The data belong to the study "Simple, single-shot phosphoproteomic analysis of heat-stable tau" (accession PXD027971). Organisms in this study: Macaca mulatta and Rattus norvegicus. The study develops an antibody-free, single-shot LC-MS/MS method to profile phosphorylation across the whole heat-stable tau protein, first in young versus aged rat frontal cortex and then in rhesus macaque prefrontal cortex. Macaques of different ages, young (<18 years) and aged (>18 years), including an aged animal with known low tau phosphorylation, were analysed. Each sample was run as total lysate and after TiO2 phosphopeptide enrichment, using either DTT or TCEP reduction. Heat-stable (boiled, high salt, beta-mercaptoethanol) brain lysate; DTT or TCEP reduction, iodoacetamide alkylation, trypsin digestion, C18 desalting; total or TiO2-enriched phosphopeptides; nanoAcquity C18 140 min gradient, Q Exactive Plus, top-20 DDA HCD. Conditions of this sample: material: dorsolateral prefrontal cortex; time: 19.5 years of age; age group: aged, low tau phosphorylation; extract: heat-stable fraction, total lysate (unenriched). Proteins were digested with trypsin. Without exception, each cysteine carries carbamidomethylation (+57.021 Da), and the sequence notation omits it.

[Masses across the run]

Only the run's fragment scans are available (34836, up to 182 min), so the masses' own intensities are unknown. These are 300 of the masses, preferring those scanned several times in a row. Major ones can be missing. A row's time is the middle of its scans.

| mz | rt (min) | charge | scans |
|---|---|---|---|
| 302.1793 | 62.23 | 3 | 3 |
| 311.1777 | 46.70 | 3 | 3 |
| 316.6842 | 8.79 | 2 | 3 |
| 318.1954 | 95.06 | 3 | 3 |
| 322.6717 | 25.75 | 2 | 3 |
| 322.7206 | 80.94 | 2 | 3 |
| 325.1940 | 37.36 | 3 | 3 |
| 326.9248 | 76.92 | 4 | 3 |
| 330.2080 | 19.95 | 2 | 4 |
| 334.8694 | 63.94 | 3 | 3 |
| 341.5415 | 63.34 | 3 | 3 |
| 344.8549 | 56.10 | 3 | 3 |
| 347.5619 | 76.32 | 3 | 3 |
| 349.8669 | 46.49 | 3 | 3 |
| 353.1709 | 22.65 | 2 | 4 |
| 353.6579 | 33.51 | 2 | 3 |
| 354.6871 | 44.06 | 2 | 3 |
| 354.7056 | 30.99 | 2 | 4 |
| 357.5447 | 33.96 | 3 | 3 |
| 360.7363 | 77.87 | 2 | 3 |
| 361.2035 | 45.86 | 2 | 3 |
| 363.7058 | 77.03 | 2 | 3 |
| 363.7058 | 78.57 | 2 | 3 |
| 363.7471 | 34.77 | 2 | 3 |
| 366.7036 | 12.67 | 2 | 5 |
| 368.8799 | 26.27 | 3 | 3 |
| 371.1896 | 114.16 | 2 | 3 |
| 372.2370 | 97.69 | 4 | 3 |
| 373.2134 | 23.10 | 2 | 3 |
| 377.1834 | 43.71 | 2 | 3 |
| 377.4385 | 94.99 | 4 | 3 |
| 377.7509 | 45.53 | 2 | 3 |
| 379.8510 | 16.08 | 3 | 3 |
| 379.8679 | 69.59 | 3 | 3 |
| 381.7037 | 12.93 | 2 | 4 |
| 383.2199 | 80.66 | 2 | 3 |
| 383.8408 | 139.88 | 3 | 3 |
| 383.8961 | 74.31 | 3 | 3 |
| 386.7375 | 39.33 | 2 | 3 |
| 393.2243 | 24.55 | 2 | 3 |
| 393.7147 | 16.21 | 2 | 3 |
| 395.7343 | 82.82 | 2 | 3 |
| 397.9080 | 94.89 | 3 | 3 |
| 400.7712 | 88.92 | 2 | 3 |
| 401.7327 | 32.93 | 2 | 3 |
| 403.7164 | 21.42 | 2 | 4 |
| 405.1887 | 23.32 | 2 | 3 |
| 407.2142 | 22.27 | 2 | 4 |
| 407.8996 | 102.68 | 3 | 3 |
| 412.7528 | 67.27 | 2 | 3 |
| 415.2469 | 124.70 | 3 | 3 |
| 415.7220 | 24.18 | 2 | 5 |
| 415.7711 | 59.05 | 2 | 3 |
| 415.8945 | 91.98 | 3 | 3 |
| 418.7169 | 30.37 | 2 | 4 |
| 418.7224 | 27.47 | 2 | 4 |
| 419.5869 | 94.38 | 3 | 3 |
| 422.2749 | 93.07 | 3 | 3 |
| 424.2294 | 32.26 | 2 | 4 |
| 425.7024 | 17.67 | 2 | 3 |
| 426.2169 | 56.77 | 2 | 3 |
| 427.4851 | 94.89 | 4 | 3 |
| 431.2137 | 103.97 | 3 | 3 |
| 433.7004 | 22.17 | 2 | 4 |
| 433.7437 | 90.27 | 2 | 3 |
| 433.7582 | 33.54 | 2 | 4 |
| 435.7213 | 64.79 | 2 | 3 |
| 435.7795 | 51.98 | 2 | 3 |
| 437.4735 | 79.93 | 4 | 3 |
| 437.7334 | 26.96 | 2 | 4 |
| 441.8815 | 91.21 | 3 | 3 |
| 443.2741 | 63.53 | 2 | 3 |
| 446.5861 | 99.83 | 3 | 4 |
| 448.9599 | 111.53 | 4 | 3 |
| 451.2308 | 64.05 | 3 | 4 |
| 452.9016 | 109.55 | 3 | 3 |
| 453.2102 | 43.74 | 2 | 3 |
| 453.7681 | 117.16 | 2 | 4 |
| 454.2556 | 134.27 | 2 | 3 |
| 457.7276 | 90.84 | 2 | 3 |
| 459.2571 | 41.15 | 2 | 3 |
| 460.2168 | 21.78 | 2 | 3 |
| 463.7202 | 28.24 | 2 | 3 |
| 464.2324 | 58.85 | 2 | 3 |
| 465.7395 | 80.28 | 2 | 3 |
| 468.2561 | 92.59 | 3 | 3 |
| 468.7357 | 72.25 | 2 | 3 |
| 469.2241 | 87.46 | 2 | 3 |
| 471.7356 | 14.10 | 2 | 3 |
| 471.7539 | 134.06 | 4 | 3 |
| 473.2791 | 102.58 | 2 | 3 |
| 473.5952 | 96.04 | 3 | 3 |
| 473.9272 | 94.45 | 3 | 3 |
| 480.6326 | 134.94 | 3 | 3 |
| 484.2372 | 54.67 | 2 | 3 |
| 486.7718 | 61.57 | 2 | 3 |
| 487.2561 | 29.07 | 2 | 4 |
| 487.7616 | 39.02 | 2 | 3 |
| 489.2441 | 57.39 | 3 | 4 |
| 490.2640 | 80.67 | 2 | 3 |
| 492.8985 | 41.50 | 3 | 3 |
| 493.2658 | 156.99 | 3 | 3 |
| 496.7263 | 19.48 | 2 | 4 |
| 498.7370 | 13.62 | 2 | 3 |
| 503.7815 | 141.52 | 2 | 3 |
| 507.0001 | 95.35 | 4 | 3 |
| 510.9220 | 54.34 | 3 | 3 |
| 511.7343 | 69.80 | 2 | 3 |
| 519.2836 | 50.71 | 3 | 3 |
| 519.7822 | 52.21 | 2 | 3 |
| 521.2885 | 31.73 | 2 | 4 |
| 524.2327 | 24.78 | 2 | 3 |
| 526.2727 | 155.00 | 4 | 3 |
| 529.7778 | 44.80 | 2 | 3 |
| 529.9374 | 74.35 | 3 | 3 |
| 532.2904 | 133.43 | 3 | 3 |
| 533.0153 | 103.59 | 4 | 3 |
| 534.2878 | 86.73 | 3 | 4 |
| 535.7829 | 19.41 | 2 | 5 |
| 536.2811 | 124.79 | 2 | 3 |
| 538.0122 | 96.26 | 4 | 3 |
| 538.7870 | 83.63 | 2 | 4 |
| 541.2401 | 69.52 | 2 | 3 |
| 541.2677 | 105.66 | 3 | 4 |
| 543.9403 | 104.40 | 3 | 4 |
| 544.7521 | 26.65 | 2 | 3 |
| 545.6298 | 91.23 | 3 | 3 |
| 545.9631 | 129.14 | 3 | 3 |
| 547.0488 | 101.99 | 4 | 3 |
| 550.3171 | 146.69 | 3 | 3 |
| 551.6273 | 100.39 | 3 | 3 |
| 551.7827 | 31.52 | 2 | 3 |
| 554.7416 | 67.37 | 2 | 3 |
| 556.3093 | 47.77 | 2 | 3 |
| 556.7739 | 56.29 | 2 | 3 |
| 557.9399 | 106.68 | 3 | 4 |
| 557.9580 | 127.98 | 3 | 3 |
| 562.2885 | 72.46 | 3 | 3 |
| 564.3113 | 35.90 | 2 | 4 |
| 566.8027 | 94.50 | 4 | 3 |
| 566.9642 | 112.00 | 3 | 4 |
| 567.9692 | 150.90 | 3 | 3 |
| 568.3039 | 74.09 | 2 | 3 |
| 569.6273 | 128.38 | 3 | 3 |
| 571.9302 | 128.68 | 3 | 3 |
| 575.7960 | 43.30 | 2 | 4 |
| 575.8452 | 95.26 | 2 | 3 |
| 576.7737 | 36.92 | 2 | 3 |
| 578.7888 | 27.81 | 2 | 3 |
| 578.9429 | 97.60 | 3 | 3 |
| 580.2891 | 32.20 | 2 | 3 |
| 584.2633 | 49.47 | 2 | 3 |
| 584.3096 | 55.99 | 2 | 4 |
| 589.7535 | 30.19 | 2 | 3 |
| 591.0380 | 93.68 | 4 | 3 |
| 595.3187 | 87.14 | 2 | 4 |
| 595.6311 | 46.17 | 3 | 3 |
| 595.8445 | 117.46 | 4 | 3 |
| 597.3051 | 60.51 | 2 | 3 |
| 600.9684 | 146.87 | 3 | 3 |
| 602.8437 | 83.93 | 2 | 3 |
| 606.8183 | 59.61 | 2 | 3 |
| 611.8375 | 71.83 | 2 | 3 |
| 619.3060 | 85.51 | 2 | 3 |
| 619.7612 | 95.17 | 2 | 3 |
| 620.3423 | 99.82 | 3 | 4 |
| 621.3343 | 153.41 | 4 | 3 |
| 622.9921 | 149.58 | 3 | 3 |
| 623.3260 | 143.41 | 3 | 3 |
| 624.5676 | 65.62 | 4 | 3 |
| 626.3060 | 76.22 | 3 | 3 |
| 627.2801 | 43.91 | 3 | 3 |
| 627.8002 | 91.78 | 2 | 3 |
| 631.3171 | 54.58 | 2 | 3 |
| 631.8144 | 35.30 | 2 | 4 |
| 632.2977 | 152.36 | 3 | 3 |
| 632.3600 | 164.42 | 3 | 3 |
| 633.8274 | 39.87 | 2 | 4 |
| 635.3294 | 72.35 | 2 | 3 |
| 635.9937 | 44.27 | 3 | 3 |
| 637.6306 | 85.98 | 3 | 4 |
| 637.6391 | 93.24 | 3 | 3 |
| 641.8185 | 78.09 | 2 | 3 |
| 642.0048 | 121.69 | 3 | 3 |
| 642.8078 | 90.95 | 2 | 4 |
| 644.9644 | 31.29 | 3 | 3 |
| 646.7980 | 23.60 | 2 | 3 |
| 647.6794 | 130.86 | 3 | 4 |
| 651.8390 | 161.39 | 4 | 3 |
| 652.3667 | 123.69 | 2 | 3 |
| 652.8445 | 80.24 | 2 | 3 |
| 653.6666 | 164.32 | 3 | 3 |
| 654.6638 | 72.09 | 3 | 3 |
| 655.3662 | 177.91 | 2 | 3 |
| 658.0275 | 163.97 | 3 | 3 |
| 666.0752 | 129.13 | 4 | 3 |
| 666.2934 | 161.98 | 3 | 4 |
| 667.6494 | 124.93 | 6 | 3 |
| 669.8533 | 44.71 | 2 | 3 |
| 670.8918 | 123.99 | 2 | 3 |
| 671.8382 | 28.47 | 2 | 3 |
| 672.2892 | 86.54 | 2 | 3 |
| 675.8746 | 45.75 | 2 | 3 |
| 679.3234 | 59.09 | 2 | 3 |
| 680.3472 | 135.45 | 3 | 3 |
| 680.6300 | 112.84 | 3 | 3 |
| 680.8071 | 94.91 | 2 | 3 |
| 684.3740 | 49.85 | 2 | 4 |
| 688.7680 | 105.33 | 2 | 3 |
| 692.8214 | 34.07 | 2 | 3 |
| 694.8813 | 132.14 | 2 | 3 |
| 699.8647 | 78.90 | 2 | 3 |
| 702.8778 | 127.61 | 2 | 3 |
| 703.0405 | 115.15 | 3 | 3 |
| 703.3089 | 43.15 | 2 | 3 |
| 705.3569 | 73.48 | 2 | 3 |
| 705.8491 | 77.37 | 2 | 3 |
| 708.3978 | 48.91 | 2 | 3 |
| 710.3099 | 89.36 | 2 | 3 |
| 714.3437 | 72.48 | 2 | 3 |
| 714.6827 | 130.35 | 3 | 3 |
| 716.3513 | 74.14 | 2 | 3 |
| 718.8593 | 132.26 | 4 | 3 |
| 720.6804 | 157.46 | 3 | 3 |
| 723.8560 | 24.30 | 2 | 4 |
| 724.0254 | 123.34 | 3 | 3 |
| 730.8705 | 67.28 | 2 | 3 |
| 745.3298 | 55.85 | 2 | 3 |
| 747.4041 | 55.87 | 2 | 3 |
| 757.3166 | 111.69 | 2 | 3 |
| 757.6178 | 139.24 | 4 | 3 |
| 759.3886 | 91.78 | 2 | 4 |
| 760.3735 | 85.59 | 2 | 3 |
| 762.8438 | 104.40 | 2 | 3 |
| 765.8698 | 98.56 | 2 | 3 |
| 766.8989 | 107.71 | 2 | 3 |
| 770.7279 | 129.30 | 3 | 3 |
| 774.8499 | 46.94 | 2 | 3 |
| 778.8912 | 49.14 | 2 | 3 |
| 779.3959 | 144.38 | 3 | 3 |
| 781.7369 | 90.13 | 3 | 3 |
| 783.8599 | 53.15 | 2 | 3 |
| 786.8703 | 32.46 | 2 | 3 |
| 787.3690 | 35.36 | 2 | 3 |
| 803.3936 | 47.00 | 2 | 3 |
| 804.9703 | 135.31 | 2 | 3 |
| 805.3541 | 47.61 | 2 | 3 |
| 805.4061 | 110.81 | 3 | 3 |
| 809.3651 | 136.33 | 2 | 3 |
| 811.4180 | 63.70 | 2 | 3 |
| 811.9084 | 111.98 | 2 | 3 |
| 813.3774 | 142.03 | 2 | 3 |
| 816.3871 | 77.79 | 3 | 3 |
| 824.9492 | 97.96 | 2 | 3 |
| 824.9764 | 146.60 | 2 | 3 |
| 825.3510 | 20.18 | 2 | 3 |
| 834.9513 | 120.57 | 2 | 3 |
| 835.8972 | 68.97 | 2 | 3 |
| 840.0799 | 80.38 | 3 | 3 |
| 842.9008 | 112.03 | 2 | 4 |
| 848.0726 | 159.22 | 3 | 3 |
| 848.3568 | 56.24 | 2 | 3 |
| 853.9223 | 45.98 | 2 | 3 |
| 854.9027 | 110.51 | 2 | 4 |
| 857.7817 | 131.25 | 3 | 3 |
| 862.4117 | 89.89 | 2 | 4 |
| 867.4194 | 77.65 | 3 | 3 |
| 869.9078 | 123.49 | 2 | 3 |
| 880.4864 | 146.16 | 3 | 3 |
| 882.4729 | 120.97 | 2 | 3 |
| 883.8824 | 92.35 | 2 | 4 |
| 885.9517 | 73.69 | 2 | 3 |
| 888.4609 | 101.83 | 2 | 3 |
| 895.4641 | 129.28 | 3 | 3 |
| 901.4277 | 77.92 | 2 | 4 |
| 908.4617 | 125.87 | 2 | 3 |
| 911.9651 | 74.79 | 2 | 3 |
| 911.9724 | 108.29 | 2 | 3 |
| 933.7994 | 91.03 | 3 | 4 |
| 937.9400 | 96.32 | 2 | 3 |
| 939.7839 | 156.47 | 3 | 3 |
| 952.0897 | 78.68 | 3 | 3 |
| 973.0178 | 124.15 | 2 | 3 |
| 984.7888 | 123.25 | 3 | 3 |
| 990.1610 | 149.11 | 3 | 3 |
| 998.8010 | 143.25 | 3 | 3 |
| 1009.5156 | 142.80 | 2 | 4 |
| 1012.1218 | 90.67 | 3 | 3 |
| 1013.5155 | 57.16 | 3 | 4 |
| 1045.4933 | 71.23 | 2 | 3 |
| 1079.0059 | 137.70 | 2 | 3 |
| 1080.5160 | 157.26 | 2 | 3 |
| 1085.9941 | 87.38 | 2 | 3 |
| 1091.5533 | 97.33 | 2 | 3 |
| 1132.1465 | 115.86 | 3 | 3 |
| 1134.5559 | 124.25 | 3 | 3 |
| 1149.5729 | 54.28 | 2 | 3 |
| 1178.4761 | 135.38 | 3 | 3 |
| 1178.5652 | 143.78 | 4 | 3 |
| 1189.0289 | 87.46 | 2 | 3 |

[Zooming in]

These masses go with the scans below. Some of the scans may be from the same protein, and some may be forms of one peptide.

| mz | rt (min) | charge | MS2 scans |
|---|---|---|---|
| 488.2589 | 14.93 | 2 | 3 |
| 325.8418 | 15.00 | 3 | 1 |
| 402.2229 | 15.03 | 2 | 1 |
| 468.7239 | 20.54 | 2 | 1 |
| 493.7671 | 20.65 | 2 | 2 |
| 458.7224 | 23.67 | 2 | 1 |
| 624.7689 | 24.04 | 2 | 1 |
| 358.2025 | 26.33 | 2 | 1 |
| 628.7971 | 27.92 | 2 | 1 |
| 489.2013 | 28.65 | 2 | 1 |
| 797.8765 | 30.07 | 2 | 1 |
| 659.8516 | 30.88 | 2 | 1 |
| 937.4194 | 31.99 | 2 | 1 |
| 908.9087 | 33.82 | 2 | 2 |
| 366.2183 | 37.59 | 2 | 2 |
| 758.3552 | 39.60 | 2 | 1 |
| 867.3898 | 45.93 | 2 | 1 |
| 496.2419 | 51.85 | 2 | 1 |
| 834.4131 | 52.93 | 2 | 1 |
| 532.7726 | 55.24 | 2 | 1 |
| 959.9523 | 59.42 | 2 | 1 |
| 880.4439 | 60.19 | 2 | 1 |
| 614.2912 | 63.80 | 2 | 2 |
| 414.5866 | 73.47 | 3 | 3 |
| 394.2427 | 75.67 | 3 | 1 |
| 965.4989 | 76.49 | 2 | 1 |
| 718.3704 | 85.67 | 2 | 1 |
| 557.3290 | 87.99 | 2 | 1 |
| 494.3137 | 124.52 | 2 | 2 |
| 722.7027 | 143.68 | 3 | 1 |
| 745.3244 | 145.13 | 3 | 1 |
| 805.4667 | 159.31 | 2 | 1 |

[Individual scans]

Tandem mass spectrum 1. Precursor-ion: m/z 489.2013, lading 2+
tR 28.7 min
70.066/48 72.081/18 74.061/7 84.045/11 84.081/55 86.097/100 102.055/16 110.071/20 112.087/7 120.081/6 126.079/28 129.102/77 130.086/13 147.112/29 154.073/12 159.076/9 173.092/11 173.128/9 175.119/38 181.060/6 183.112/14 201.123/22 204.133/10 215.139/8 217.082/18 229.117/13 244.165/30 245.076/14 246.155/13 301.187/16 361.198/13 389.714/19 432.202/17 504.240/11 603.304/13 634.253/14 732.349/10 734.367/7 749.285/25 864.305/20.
Annotated peaks: 175.12 y1; 432.20 y3; 634.25 y5; 749.29 y6; 864.31 y7; 229.12 b2; 201.12 a2; 70.07 immonium P; 86.10 immonium L/I; 112.09 immonium R-NH3
Best match: LDDSDCPR (prob. 99%)
From: Intercellular adhesion molecule 5 (ICAM5, F6TPB6)

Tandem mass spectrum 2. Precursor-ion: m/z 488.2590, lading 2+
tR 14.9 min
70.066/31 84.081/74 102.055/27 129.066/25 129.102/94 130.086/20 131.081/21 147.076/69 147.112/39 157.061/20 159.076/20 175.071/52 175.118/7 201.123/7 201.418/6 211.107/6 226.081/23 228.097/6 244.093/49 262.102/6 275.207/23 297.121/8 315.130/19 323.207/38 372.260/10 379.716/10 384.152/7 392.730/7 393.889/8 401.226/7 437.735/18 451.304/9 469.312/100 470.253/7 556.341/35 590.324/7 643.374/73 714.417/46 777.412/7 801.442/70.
Annotated peaks: 147.11 y1; 275.21 y2; 372.26 y3; 469.31 y4; 556.34 y5; 643.37 y6; 714.42 y7; 801.44 y8; 401.23 y8^2; 175.07 b2; 262.10 b3; 129.10 y1-H2O; 130.09 y1-NH3; 451.30 y4-H2O; 157.06 b2-H2O; 244.09 b3-H2O; 315.13 b4-H2O; 147.08 a2; 131.08 SA-CO internal; 159.08 SA internal; 323.21 PPK internal; 70.07 immonium P; 84.08 immonium K-NH3
Best match: SSSASSPPKK (prob. 99%)
From: Methyl-CpG-binding protein 2 (MECP2, I2CX16)

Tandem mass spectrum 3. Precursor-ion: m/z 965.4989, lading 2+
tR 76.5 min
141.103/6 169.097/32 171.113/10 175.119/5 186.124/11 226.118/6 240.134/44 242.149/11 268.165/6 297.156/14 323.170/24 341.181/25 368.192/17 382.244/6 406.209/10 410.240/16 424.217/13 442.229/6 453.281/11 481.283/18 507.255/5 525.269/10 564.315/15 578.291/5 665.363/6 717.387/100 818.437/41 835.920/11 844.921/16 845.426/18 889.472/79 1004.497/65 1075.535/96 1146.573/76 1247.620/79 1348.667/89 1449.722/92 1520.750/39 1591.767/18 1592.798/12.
Annotated peaks: 175.12 y1; 717.39 y7; 818.44 y8; 889.47 y9; 1004.50 y10; 1075.54 y11; 1146.57 y12; 1247.62 y13; 1348.67 y14; 1449.72 y15; 1520.75 y16; 844.92 y18^2; 171.11 b2; 242.15 b3; 410.24 b5; 835.92 y18-H2O^2; 564.32 b7-H2O; 665.36 b8-H2O; 382.24 a5; 141.10 AP-CO internal; 169.10 AP internal; 226.12 GAP internal; 240.13 APA internal; 297.16 GAPA internal; 341.18 PAAT internal; 442.23 PAATT internal; 845.43 y18^2 M+1
Best match: LGAPAATTTAADATPSGSLTR (prob. 99%)
From: Coronin (CORO1B, F7CKJ2)

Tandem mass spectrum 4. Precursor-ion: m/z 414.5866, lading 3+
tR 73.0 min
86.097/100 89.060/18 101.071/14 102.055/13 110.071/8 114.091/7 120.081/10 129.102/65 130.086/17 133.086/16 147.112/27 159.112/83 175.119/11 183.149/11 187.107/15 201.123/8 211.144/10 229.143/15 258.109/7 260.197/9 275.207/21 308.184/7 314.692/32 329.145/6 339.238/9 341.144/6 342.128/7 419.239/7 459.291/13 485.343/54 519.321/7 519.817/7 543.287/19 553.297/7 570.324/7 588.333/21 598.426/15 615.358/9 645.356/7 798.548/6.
Annotated peaks: 147.11 y1; 275.21 y2; 485.34 y4; 598.43 y5; 798.55 y7; 187.11 b2; 129.10 y1-H2O; 130.09 y1-NH3; 519.32 y9-H2O^2; 519.82 y9-NH3^2; 159.11 a2; 183.15 LP-CO internal; 201.12 TV internal; 211.14 LP internal; 258.11 QE internal; 339.24 PIK internal; 86.10 immonium L/I; 101.07 immonium Q; 102.06 immonium E
Best match: SVQETVLPIKK (prob. 99%)
From: Methyl-CpG-binding protein 2 (MECP2, I2CX16)

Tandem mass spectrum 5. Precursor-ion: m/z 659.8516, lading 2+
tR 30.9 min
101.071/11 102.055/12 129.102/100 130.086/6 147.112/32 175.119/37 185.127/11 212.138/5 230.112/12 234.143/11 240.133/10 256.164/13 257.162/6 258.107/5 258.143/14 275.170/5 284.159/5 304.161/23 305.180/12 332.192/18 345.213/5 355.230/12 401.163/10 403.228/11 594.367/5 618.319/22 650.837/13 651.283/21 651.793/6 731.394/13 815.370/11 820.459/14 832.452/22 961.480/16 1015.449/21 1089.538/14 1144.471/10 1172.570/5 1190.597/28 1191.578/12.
Annotated peaks: 147.11 y1; 275.17 y2; 332.19 y3; 403.23 y4; 618.32 y6; 731.39 y7; 832.45 y8; 961.48 y9; 1089.54 y10; 1190.60 y11; 129.10 y1-H2O; 130.09 y1-NH3; 257.16 y2-H2O; 258.14 y2-NH3; 212.14 b2-H2O; 650.84 parent-H2O^2; 101.07 immonium Q; 102.06 immonium E
Best match: KTQETLSQAGQK (prob. 99%)
From: Tumor protein D54 (EGK_02172, A0A8J8XTN6)

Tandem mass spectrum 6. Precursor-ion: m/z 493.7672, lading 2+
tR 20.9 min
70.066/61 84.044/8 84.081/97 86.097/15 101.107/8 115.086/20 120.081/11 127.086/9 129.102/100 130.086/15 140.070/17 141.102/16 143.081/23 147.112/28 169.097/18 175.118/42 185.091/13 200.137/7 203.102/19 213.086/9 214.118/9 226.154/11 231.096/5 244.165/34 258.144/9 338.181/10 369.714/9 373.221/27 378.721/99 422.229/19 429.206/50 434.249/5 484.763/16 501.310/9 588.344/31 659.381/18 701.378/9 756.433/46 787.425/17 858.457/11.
Annotated peaks: 175.12 y1; 373.22 y3; 501.31 y4; 588.34 y5; 659.38 y6; 756.43 y7; 378.72 y7^2; 231.10 b2; 369.71 y7-H2O^2; 213.09 b2-H2O; 203.10 a2; 484.76 parent-H2O^2; 70.07 immonium P; 84.04 immonium E-H2O; 84.08 immonium K-NH3; 101.11 immonium K
Best match: ETPASKPTR (prob. 99%)
From: RCSD domain containing 1 (RCSD1, A0A1D5R8U2)

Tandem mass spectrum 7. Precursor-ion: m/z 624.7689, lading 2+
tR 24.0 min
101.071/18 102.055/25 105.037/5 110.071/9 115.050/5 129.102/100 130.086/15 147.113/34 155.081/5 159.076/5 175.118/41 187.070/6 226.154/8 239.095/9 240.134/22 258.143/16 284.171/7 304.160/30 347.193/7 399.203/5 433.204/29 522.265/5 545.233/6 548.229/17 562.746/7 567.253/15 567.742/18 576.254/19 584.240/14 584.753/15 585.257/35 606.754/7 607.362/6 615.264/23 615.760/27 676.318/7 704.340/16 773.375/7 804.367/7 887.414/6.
Annotated peaks: no ion series assigned
Best match: no confident match

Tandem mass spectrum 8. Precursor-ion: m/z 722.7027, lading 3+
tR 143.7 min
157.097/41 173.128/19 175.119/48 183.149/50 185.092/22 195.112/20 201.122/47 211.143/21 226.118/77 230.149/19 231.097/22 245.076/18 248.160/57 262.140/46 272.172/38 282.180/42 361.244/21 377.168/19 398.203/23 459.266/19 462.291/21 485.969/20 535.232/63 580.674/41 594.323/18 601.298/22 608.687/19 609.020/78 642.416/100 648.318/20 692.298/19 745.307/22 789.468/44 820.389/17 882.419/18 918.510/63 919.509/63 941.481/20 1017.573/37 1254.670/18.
Annotated peaks: no ion series assigned
Best match: not identified

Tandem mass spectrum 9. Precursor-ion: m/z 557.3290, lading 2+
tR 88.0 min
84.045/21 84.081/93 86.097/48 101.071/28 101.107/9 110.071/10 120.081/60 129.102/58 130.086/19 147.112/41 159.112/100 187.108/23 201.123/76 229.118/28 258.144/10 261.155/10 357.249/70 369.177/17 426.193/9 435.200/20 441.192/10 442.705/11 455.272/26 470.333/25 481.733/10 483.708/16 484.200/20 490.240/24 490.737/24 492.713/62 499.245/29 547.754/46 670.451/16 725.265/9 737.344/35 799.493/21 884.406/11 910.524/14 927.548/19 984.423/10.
Against scan 4, the neutral mass is about 128.09 Da lighter. Recurring here: that scan's b2 and y1. Shifted by that mass: that scan's y4 to 357.25 (y3 here), y5 to 470.33 (y4 here), y7 to 670.45 (y6 here).
Annotated peaks: 147.11 y1; 357.25 y3; 470.33 y4; 670.45 y6; 799.49 y7; 927.55 y8; 187.11 b2; 129.10 y1-H2O; 130.09 y1-NH3; 910.52 y8-NH3; 455.27 y8-H2O^2; 426.19 b4-H2O; 159.11 a2; 84.05 immonium E-H2O; 84.08 immonium K-NH3; 86.10 immonium L/I; 101.07 immonium Q; 101.11 immonium K
Best match: SVQETVLPIK (prob. 99%)
From: Methyl-CpG-binding protein 2 (MECP2, I2CX16)

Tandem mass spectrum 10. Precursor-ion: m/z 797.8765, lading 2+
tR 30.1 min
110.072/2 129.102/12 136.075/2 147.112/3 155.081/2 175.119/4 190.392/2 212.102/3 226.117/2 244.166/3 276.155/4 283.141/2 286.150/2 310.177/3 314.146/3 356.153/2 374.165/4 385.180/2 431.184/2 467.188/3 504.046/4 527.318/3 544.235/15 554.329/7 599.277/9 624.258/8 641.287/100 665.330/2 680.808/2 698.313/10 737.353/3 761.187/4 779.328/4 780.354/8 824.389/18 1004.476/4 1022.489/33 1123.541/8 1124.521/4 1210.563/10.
Annotated peaks: 147.11 y1; 276.16 y2; 599.28 y5; 824.39 y7; 1022.49 y9; 1123.54 y10; 1210.56 y11; 314.15 b5; 385.18 b6; 129.10 y1-H2O; 1004.48 y9-H2O; 286.15 a5; 110.07 immonium H
Best match: GAAGGASTPTPQHGEEK (prob. 99%)
From: Leucine zipper tumor suppressor family member 3 (LZTS3, F6QR40)

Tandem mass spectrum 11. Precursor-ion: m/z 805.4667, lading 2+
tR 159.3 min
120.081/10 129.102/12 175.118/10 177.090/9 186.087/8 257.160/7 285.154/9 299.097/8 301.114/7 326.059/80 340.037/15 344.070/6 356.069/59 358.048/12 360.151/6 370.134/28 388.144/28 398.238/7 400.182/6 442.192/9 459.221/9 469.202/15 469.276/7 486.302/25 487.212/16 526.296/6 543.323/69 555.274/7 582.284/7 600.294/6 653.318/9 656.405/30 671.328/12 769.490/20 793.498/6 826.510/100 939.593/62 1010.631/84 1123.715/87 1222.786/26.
Annotated peaks: 175.12 y1; 486.30 y4; 543.32 y5; 656.41 y6; 769.49 y7; 826.51 y8; 939.59 y9; 1010.63 y10; 1123.72 y11; 1222.79 y12; 388.14 b5; 487.21 b6; 600.29 b7; 671.33 b8; 469.28 y4-NH3; 526.30 y5-NH3; 299.10 b4-H2O; 370.13 b5-H2O; 469.20 b6-H2O; 582.28 b7-H2O; 653.32 b8-H2O; 360.15 a5; 459.22 a6; 186.09 GGA internal; 285.15 GGAV internal; 301.11 DGGA internal
Best match: SDGGAVLALGLLGPITR (prob. 99%)
From: Intercellular adhesion molecule 5 (ICAM5, F6TPB6)

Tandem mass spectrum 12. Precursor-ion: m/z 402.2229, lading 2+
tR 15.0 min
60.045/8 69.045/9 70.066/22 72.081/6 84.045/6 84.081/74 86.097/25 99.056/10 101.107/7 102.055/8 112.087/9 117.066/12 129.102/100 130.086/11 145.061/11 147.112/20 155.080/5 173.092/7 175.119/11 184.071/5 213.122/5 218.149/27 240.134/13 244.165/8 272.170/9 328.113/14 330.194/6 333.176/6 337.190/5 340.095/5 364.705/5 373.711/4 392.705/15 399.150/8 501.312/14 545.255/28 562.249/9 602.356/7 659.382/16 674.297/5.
Annotated peaks: 147.11 y1; 244.17 y2; 501.31 y4; 602.36 y5; 659.38 y6; 330.19 y6^2; 373.71 y7^2; 145.06 b2; 129.10 y1-H2O; 130.09 y1-NH3; 364.71 y7-H2O^2; 184.07 b3-H2O; 117.07 a2; 60.05 immonium S; 70.07 immonium P; 84.08 immonium K-NH3; 101.11 immonium K; 112.09 immonium R-NH3
Best match: GSGTTRPK (prob. 99%)
From: Methyl-CpG-binding protein 2 (MECP2, I2CX16)

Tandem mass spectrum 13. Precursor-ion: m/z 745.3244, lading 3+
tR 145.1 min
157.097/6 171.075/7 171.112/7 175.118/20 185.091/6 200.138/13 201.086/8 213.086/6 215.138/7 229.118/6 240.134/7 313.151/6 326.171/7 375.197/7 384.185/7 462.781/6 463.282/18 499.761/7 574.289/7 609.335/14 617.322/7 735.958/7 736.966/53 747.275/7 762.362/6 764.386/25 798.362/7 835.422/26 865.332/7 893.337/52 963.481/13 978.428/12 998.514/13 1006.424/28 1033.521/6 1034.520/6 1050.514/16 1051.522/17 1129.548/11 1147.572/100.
Annotated peaks: no ion series assigned
Best match: none found

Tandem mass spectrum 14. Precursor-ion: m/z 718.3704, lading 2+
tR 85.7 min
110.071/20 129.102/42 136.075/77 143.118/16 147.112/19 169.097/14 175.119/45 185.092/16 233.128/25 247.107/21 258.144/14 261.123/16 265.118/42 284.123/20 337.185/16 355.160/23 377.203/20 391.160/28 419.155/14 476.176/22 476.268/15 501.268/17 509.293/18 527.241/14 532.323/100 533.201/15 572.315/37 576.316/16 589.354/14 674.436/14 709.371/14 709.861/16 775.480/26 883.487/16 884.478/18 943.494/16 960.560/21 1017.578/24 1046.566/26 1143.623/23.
Annotated peaks: 147.11 y1; 377.20 y3; 476.27 y4; 589.35 y5; 1046.57 y9; 1143.62 y10; 572.32 y10^2; 129.10 y1-H2O; 258.14 y2-H2O; 265.12 a2; 709.86 parent-NH3^2; 136.08 immonium Y
Best match: EYPSEQIIVTEK (prob. 99%)
From: DET1- and DDB1-associated protein 1 (DDA1, H9ENZ7)

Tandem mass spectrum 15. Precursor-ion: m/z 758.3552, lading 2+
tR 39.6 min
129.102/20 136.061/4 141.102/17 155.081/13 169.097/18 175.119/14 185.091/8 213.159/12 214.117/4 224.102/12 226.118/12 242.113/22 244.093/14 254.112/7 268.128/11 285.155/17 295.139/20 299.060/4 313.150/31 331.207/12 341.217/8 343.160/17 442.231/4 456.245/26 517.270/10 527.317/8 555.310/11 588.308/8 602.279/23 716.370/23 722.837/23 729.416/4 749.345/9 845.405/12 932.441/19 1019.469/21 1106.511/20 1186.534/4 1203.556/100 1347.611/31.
Annotated peaks: 175.12 y1; 331.21 y3; 517.27 y5; 588.31 y6; 716.37 y8; 845.41 y9; 932.44 y10; 1019.47 y11; 1106.51 y12; 1203.56 y13; 602.28 y13^2; 1347.61 y15; 722.84 y16^2; 169.10 b2; 226.12 b3; 313.15 b4; 1186.53 y13-NH3; 295.14 b4-H2O; 141.10 a2; 285.16 a4; 749.35 parent-H2O^2; 155.08 PG internal; 185.09 SP internal; 224.10 PGS-H2O internal; 242.11 PGS internal; 244.09 GEG internal; 343.16 GEGV internal
Best match: APGSPSSSEGAAGEGVR (prob. 99%)
From: RCSD domain containing 1 (RCSD1, A0A1D5R8U2)

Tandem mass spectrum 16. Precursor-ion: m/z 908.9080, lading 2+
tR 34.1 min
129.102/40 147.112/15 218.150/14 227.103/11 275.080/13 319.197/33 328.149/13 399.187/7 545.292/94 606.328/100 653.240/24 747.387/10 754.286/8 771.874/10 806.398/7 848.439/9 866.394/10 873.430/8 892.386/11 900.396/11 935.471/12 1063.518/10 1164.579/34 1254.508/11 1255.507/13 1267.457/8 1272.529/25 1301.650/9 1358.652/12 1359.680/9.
Annotated peaks: 147.11 y1; 218.15 y2; 319.20 y3; 545.29 y5; 747.39 y7; 848.44 y8; 935.47 y9; 1063.52 y10; 1164.58 y11; 1301.65 y12; 1358.65 y13; 771.87 y15^2; 275.08 b2; 653.24 b6; 754.29 b7; 1272.53 b12; 129.10 y1-H2O; 1254.51 b12-H2O; 1255.51 b12-NH3; 900.40 parent-NH3^2; 227.10 PE internal; 328.15 TPE internal; 399.19 PETA internal
Best match: CNPSGHTQSTTTPETAK (prob. 99%)
From: Brain enriched myelin associated protein 1 (BCAS1, A0A5F8A9E1)

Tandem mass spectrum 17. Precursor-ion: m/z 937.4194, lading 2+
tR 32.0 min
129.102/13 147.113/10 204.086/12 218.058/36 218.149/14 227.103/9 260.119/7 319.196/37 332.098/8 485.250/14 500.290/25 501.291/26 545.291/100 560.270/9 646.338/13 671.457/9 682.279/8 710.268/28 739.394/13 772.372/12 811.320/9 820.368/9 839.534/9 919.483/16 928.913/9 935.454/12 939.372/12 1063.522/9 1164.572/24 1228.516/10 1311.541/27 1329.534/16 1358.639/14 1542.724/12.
Against scan 16, the neutral mass is about 57.02 Da heavier. The peaks in common include scan 16's y1, y2, y3, y5, y9, y10, y11 and y13. Moved by the same mass: that scan's b2 to 332.10 (b3 here), b6 to 710.27 (b7 here), b7 to 811.32 (b8 here), b12 to 1329.53 (b13 here).
Annotated peaks: 147.11 y1; 218.15 y2; 319.20 y3; 545.29 y5; 646.34 y6; 935.45 y9; 1063.52 y10; 1164.57 y11; 1358.64 y13; 1542.72 y15; 218.06 b2; 332.10 b3; 710.27 b7; 811.32 b8; 939.37 b9; 1228.52 b12; 1329.53 b13; 129.10 y1-H2O; 820.37 y16-NH3^2; 1311.54 b13-H2O; 928.91 parent-NH3^2; 227.10 PE internal
Best match: GCNPSGHTQSTTTPETAK (prob. 99%)
From: Brain enriched myelin associated protein 1 (BCAS1, A0A5F8A9E1)

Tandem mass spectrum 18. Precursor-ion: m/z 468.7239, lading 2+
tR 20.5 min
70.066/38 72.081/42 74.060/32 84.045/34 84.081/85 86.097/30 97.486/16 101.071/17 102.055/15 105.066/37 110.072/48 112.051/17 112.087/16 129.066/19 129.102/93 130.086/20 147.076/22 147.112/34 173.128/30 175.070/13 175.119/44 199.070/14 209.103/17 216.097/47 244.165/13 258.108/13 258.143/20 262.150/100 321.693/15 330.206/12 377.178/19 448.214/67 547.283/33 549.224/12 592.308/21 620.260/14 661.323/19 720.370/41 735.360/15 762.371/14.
Annotated peaks: 175.12 y1; 262.15 y2; 377.18 y3; 448.21 y4; 547.28 y5; 661.32 y6; 762.37 y7; 175.07 b2; 216.10 y4-NH3^2; 258.11 b3-H2O; 147.08 a2; 72.08 immonium V; 74.06 immonium T; 112.09 immonium R-NH3
Best match: SSTNVADSR (prob. 99%)
From: Receptor expression-enhancing protein (REEP2, A0A5F8ANZ4)

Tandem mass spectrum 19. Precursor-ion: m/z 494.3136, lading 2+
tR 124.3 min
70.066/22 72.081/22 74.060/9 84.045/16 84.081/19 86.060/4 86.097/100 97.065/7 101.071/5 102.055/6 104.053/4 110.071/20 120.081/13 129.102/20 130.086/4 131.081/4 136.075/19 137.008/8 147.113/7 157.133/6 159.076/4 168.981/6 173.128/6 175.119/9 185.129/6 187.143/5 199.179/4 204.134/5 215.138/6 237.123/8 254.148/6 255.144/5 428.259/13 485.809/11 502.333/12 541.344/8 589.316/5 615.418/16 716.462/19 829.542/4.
Annotated peaks: 175.12 y1; 502.33 y4; 615.42 y5; 716.46 y6; 829.54 y7; 159.08 b2; 254.15 b3-H2O; 131.08 a2; 74.06 immonium T; 86.10 immonium L/I
Best match: ASLTLTLLR (prob. 99%)
From: Intercellular adhesion molecule 5 (ICAM5, F6TPB6)

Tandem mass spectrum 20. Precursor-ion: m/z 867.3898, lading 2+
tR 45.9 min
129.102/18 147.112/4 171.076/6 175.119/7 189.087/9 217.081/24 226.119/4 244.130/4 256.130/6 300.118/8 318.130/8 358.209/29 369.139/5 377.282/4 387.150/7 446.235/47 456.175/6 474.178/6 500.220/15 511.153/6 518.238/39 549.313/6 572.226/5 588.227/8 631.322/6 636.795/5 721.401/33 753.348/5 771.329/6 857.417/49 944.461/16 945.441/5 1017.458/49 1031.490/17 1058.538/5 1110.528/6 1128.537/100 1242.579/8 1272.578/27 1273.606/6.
Annotated peaks: 147.11 y1; 358.21 y3; 518.24 y4; 631.32 y5; 857.42 y7; 944.46 y8; 1031.49 y9; 1128.54 y10; 1242.58 y11; 217.08 b2; 318.13 b3; 129.10 y1-H2O; 244.13 y2-NH3; 1110.53 y10-H2O; 300.12 b3-H2O; 387.15 b4-H2O; 474.18 b5-H2O; 588.23 b6-H2O; 189.09 a2; 500.22 PEIC internal
Best match: SETSSNPSSPEICPNK (prob. 99%)
From: RAP1 GTPase activating protein 2 (RAP1GAP2, A0A5F8ARQ0)

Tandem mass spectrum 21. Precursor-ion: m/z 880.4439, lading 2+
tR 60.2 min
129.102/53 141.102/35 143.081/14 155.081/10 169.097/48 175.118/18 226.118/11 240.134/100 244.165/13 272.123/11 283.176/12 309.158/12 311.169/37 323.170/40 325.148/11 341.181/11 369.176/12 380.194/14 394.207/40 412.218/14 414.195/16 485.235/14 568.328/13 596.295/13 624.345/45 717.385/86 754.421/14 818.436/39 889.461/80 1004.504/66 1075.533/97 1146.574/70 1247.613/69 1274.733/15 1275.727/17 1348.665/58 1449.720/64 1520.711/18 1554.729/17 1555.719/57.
Compared with scan 3, this peptide measures about 170.11 Da lighter. Recurring here: scan 3's y8, y9, y10, y11, y12, y13, y14 and y15. Moved by the same mass: scan 3's b5 to 240.13 (b3 here).
Annotated peaks: 175.12 y1; 717.39 y7; 818.44 y8; 889.46 y9; 1004.50 y10; 1075.53 y11; 1146.57 y12; 1247.61 y13; 1348.67 y14; 1449.72 y15; 169.10 b2; 240.13 b3; 311.17 b4; 412.22 b5; 394.21 b5-H2O; 596.30 b7-H2O; 141.10 a2; 283.18 a4; 143.08 AA internal; 341.18 PAAT internal
Best match: APAATTTAADATPSGSLTR (prob. 99%)
From: Coronin (CORO1B, F7CKJ2)

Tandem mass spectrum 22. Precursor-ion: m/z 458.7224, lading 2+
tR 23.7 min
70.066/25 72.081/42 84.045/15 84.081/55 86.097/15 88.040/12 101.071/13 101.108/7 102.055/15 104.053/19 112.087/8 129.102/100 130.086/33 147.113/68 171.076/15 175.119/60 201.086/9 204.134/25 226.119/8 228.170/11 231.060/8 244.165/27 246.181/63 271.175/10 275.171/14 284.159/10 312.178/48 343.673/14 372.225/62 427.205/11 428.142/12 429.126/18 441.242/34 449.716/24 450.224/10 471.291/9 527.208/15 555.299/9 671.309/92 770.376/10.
Annotated peaks: 147.11 y1; 204.13 y2; 275.17 y3; 372.23 y4; 471.29 y5; 129.10 y1-H2O; 130.09 y1-NH3; 428.14 b4-H2O; 429.13 b4-NH3; 527.21 b5-H2O; 101.07 a1; 449.72 parent-H2O^2; 226.12 PAG internal; 70.07 immonium P; 72.08 immonium V; 84.05 immonium Q-NH3; 84.08 immonium K-NH3; 88.04 immonium D; 101.11 immonium K
Best match: QSDDVPAGK (prob. 99%)
From: Brain enriched myelin associated protein 1 (BCAS1, A0A5F8A9E1)

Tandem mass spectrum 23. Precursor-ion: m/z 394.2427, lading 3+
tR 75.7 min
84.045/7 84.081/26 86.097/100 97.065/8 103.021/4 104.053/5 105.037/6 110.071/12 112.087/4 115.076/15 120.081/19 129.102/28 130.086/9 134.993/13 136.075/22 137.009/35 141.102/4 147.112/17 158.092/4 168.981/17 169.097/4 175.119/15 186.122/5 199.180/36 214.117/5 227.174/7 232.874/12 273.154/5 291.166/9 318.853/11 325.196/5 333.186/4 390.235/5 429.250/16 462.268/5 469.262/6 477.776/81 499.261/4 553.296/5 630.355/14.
Annotated peaks: 175.12 y1; 333.19 y3; 630.36 y6; 429.25 y8^2; 477.78 y9^2; 318.85 y9^3; 227.17 b2; 158.09 y1-NH3; 469.26 y9-NH3^2; 199.18 a2; 141.10 PA-CO internal; 169.10 PA internal; 325.20 PAR internal; 86.10 immonium L/I; 112.09 immonium R-NH3
Best match: LLPARPSLSAR (prob. 99%)
From: calcium/calmodulin-dependent protein kinase (EGK_08031, G7NHW3)

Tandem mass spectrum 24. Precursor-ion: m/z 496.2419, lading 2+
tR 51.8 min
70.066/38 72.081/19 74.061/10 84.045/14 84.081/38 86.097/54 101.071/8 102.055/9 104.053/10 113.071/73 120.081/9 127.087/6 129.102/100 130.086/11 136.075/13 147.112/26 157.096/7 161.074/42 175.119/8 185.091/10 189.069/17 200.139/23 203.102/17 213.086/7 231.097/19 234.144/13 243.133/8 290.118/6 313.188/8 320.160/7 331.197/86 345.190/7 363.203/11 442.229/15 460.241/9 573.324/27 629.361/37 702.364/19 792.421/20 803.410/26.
Annotated peaks: 147.11 y1; 234.14 y2; 331.20 y3; 460.24 y4; 573.32 y5; 702.36 y6; 803.41 y7; 189.07 b2; 290.12 b3; 129.10 y1-H2O; 130.09 y1-NH3; 313.19 y3-H2O; 442.23 y4-H2O; 161.07 a2; 157.10 PS-CO internal; 185.09 PS internal; 203.10 TE-CO internal; 213.09 TE-H2O internal; 231.10 TE internal; 243.13 EL internal; 70.07 immonium P; 74.06 immonium T; 84.05 immonium E-H2O; 84.08 immonium K-NH3; 86.10 immonium L/I; 102.06 immonium E; 104.05 immonium M
Best match: GMTELEPSK (prob. 99%)
From: Solute carrier family 39 member 10 (EGK_04640, G7N8J4)

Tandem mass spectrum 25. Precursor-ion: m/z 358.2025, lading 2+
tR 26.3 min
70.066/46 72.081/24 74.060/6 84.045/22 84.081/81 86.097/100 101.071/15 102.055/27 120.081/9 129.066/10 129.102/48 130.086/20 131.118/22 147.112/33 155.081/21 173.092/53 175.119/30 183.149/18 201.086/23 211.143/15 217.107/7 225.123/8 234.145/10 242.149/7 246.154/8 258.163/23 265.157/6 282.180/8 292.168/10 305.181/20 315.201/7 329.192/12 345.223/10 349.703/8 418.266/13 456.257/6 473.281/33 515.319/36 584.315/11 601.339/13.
Annotated peaks: 147.11 y1; 234.15 y2; 305.18 y3; 418.27 y4; 515.32 y5; 258.16 y5^2; 201.09 b2; 129.10 y1-H2O; 130.09 y1-NH3; 173.09 a2; 183.15 PL-CO internal; 211.14 PL internal; 282.18 PLA internal; 70.07 immonium P; 84.05 immonium E-H2O; 84.08 immonium K-NH3; 86.10 immonium L/I; 102.06 immonium E
Best match: AEPLASK (prob. 99%)
From: Receptor expression-enhancing protein (REEP2, A0A5F8ANZ4)

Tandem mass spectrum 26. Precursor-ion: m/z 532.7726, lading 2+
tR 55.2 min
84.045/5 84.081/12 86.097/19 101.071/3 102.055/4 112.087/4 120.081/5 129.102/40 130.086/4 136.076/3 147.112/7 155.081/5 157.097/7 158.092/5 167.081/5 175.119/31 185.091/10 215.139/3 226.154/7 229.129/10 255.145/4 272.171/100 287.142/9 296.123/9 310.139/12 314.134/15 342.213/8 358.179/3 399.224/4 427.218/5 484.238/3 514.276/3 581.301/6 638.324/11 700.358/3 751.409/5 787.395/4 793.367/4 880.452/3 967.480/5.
Annotated peaks: 175.12 y1; 272.17 y2; 638.32 y6; 751.41 y7; 880.45 y8; 967.48 y9; 185.09 b2; 314.13 b3; 427.22 b4; 484.24 b5; 793.37 b8; 158.09 y1-NH3; 255.15 y2-NH3; 167.08 b2-H2O; 296.12 b3-H2O; 157.10 a2; 399.22 a4; 155.08 GP internal; 310.14 PPD internal; 84.05 immonium E-H2O; 86.10 immonium L/I; 102.06 immonium E; 112.09 immonium R-NH3
Best match: PSELGPPDPR (prob. 99%)
From: Leucine zipper tumor suppressor family member 3 (LZTS3, F6QR40)

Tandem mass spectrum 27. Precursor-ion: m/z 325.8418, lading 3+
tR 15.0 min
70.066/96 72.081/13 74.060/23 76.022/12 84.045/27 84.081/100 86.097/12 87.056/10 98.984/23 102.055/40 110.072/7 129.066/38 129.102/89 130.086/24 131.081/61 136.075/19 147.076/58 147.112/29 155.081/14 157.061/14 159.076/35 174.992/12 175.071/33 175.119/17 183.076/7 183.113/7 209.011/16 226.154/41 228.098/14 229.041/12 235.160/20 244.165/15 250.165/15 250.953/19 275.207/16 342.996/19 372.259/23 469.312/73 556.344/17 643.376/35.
Same neutral mass as scan 2, at another charge and at about the same time. The peaks in common include that scan's b2, y1, y2, y3, y4, y5 and y6.
Annotated peaks: 147.11 y1; 74.06 y1^2; 275.21 y2; 372.26 y3; 469.31 y4; 235.16 y4^2; 556.34 y5; 643.38 y6; 175.07 b2; 129.10 y1-H2O; 130.09 y1-NH3; 157.06 b2-H2O; 147.08 a2; 70.07 immonium P; 84.08 immonium K-NH3
Best match: SSSASSPPKK (prob. 99%)
From: Methyl-CpG-binding protein 2 (MECP2, I2CX16)

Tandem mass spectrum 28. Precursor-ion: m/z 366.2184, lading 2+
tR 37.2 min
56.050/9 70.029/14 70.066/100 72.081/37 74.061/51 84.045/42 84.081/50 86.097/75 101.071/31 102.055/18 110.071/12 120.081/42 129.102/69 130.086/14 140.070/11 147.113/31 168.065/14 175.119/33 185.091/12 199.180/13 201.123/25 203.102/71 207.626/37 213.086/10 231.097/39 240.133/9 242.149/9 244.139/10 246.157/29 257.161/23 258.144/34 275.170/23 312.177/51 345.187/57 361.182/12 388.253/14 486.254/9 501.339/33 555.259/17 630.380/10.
Annotated peaks: 147.11 y1; 630.38 y6; 258.14 b3; 486.25 b5; 129.10 y1-H2O; 130.09 y1-NH3; 240.13 b3-H2O; 74.06 a1; 72.08 immonium V; 84.05 immonium E-H2O; 84.08 immonium K-NH3; 102.06 immonium E
Best match: TGVVEVK (prob. 70%); TPSSLVK (prob. 5%); other (prob. 25%)
More than one sequence is compatible with the scan.
From: Nuclear factor interleukin-3-regulated protein (Nfil3, Q6IMZ0, Rattus norvegicus), if the peptide is right

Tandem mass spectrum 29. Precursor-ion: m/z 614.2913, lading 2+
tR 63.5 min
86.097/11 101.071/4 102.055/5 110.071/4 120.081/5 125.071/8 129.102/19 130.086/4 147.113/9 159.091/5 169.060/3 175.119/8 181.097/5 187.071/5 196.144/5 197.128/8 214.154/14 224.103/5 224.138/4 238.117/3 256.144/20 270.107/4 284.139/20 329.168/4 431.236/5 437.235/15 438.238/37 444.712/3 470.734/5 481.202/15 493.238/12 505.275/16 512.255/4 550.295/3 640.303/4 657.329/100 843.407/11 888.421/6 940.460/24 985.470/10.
Annotated peaks: 175.12 y1; 431.24 y3; 657.33 y5; 329.17 y5^2; 843.41 y6; 940.46 y7; 470.73 y7^2; 187.07 b2; 640.30 y5-NH3; 512.26 y8-H2O^2; 169.06 b2-H2O; 270.11 b3-H2O; 102.06 a1; 256.14 PW-CO internal; 284.14 PW internal; 101.07 immonium Q; 159.09 immonium W
Best match: EGTPWPEQQR (prob. 99%)
From: Intercellular adhesion molecule 5 (ICAM5, F6TPB6)

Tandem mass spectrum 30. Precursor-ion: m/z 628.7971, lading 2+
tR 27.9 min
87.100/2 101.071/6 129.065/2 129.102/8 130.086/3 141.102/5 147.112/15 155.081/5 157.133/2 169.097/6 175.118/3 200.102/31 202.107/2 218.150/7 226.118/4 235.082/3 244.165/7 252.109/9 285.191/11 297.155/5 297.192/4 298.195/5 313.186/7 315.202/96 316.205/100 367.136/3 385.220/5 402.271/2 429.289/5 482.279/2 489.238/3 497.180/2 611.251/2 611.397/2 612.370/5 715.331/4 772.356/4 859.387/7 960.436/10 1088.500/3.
Annotated peaks: 175.12 y1; 489.24 y4; 715.33 y6; 772.36 y7; 859.39 y8; 960.44 y9; 1088.50 y10; 169.10 b2; 297.16 b3; 141.10 a2; 101.07 immonium Q
Best match: APQTSGPEAENR (prob. 90%)
From: RCSD domain containing 1 (RCSD1, A0A1D5R8U2)

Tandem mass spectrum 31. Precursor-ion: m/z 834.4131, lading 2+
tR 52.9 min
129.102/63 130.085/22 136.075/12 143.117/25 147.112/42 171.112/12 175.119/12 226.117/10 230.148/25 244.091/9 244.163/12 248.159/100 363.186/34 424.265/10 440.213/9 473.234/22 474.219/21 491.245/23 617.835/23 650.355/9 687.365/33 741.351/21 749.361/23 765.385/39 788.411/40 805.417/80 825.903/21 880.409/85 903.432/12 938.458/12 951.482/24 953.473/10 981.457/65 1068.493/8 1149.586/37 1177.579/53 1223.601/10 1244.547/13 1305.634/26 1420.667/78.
Annotated peaks: 147.11 y1; 248.16 y2; 363.19 y3; 491.25 y4; 687.37 y6; 788.41 y7; 903.43 y8; 1244.55 y11; 749.36 y13^2; 171.11 b2; 424.27 b4; 650.36 b6; 765.39 b7; 880.41 b8; 981.46 b9; 1177.58 b11; 1305.63 b12; 1420.67 b13; 129.10 y1-H2O; 130.09 y1-NH3; 230.15 y2-H2O; 473.23 y4-H2O; 474.22 y4-NH3; 143.12 a2; 1149.59 a11; 825.90 parent-NH3^2; 244.09 QD internal; 440.21 PVQD internal
Best match: AVPRPEDDTPVQDTK (prob. 99%)
From: RCSD domain containing 1 (RCSD1, A0A1D5R8U2)

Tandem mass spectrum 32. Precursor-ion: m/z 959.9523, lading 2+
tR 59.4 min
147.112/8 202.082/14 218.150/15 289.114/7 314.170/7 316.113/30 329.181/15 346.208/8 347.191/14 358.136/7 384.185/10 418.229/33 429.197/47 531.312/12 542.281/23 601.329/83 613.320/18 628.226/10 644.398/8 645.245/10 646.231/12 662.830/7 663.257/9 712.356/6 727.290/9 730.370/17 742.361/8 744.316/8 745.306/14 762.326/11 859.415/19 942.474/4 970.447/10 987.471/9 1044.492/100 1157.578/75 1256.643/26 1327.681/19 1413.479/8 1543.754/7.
Annotated peaks: 147.11 y1; 218.15 y2; 346.21 y3; 601.33 y6; 730.37 y7; 859.42 y8; 987.47 y9; 1044.49 y10; 1157.58 y11; 1256.64 y12; 1327.68 y13; 1543.75 y15; 202.08 b2; 289.11 b3; 663.26 b7; 762.33 b8; 329.18 y3-NH3; 712.36 y7-H2O; 970.45 y9-NH3; 358.14 b4-H2O; 645.25 b7-H2O; 646.23 b7-NH3; 744.32 b8-H2O; 384.19 PSAQ internal
Best match: SNSSSEAVLGQEEPSAQAK (prob. 99%)
From: Rab11 family-interacting protein 5 (RAB11FIP5, F7AFF0)

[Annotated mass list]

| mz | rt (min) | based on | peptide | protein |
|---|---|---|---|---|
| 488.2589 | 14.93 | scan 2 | SSSASSPPKK | MECP2 |
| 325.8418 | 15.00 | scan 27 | SSSASSPPKK | MECP2 |
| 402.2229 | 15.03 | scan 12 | GSGTTRPK | MECP2 |
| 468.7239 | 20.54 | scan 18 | SSTNVADSR | REEP2 |
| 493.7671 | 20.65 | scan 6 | ETPASKPTR | RCSD1 |
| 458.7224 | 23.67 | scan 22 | QSDDVPAGK | BCAS1 |
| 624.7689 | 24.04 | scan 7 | not assigned | - |
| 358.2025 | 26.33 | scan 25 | AEPLASK | REEP2 |
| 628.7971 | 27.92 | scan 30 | APQTSGPEAENR | RCSD1 |
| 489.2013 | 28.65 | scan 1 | LDDSDCPR | ICAM5 |
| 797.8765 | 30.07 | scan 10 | GAAGGASTPTPQHGEEK | LZTS3 |
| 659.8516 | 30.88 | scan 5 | KTQETLSQAGQK | Tumor protein D54 (A0A8J8XTN6) |
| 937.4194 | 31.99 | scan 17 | GCNPSGHTQSTTTPETAK | BCAS1 |
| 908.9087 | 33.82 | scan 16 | CNPSGHTQSTTTPETAK | BCAS1 |
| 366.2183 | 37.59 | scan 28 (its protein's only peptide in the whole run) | TGVVEVK (uncertain) | Nfil3, if the peptide is right (rests on one peptide) |
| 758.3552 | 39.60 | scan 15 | APGSPSSSEGAAGEGVR | RCSD1 |
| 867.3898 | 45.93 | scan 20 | SETSSNPSSPEICPNK | RAP1GAP2 |
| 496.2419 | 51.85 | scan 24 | GMTELEPSK | Solute carrier family 39 member 10 (G7N8J4) |
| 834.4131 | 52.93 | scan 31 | AVPRPEDDTPVQDTK | RCSD1 |
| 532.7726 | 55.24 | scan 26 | PSELGPPDPR | LZTS3 |
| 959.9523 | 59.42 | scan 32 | SNSSSEAVLGQEEPSAQAK | RAB11FIP5 |
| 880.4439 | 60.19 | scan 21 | APAATTTAADATPSGSLTR | CORO1B |
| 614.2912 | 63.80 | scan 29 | EGTPWPEQQR | ICAM5 |
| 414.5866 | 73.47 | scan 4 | SVQETVLPIKK | MECP2 |
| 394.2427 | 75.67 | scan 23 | LLPARPSLSAR | calcium/calmodulin-dependent protein kinase (G7NHW3) |
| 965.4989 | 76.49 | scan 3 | LGAPAATTTAADATPSGSLTR | CORO1B |
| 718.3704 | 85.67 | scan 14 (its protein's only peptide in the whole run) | EYPSEQIIVTEK | DDA1 (rests on one peptide) |
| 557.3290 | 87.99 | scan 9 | SVQETVLPIK | MECP2 |
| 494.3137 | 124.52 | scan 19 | ASLTLTLLR | ICAM5 |
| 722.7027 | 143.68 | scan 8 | not assigned | - |
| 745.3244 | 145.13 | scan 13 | not assigned | - |
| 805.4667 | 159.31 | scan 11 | SDGGAVLALGLLGPITR | ICAM5 |

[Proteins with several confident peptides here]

- Scans 1, 11, 19 and 29: 4 peptides of Intercellular adhesion molecule 5 (ICAM5, F6TPB6). These scans cover residues 151-159, 410-417, 446-462 and 705-714 of its 924 residues.
- Scans 2, 4, 9, 12 and 27: 4 peptides of Methyl-CpG-binding protein 2 (MECP2, I2CX16). These scans cover residues 205-212, 307-317 and 367-376 of its 498 residues.
- Scans 3 and 21: 2 peptides of Coronin (CORO1B, F7CKJ2). These scans cover residues 450-470 of its 513 residues.
- Scans 6, 15, 30 and 31: 4 peptides of RCSD domain containing 1 (RCSD1, A0A1D5R8U2). These scans cover residues 36-44, 213-229, 284-295 and 401-415 of its 416 residues.
- Scans 10 and 26: 2 peptides of Leucine zipper tumor suppressor family member 3 (LZTS3, F6QR40). These scans cover residues 55-64 and 671-687 of its 703 residues.
- Scans 16, 17 and 22: 3 peptides of Brain enriched myelin associated protein 1 (BCAS1, A0A5F8A9E1). These scans cover residues 233-241 and 387-404 of its 650 residues.
- Scans 18 and 25: 2 peptides of Receptor expression-enhancing protein (REEP2, A0A5F8ANZ4). These scans cover residues 229-237 and 262-268 of its 285 residues.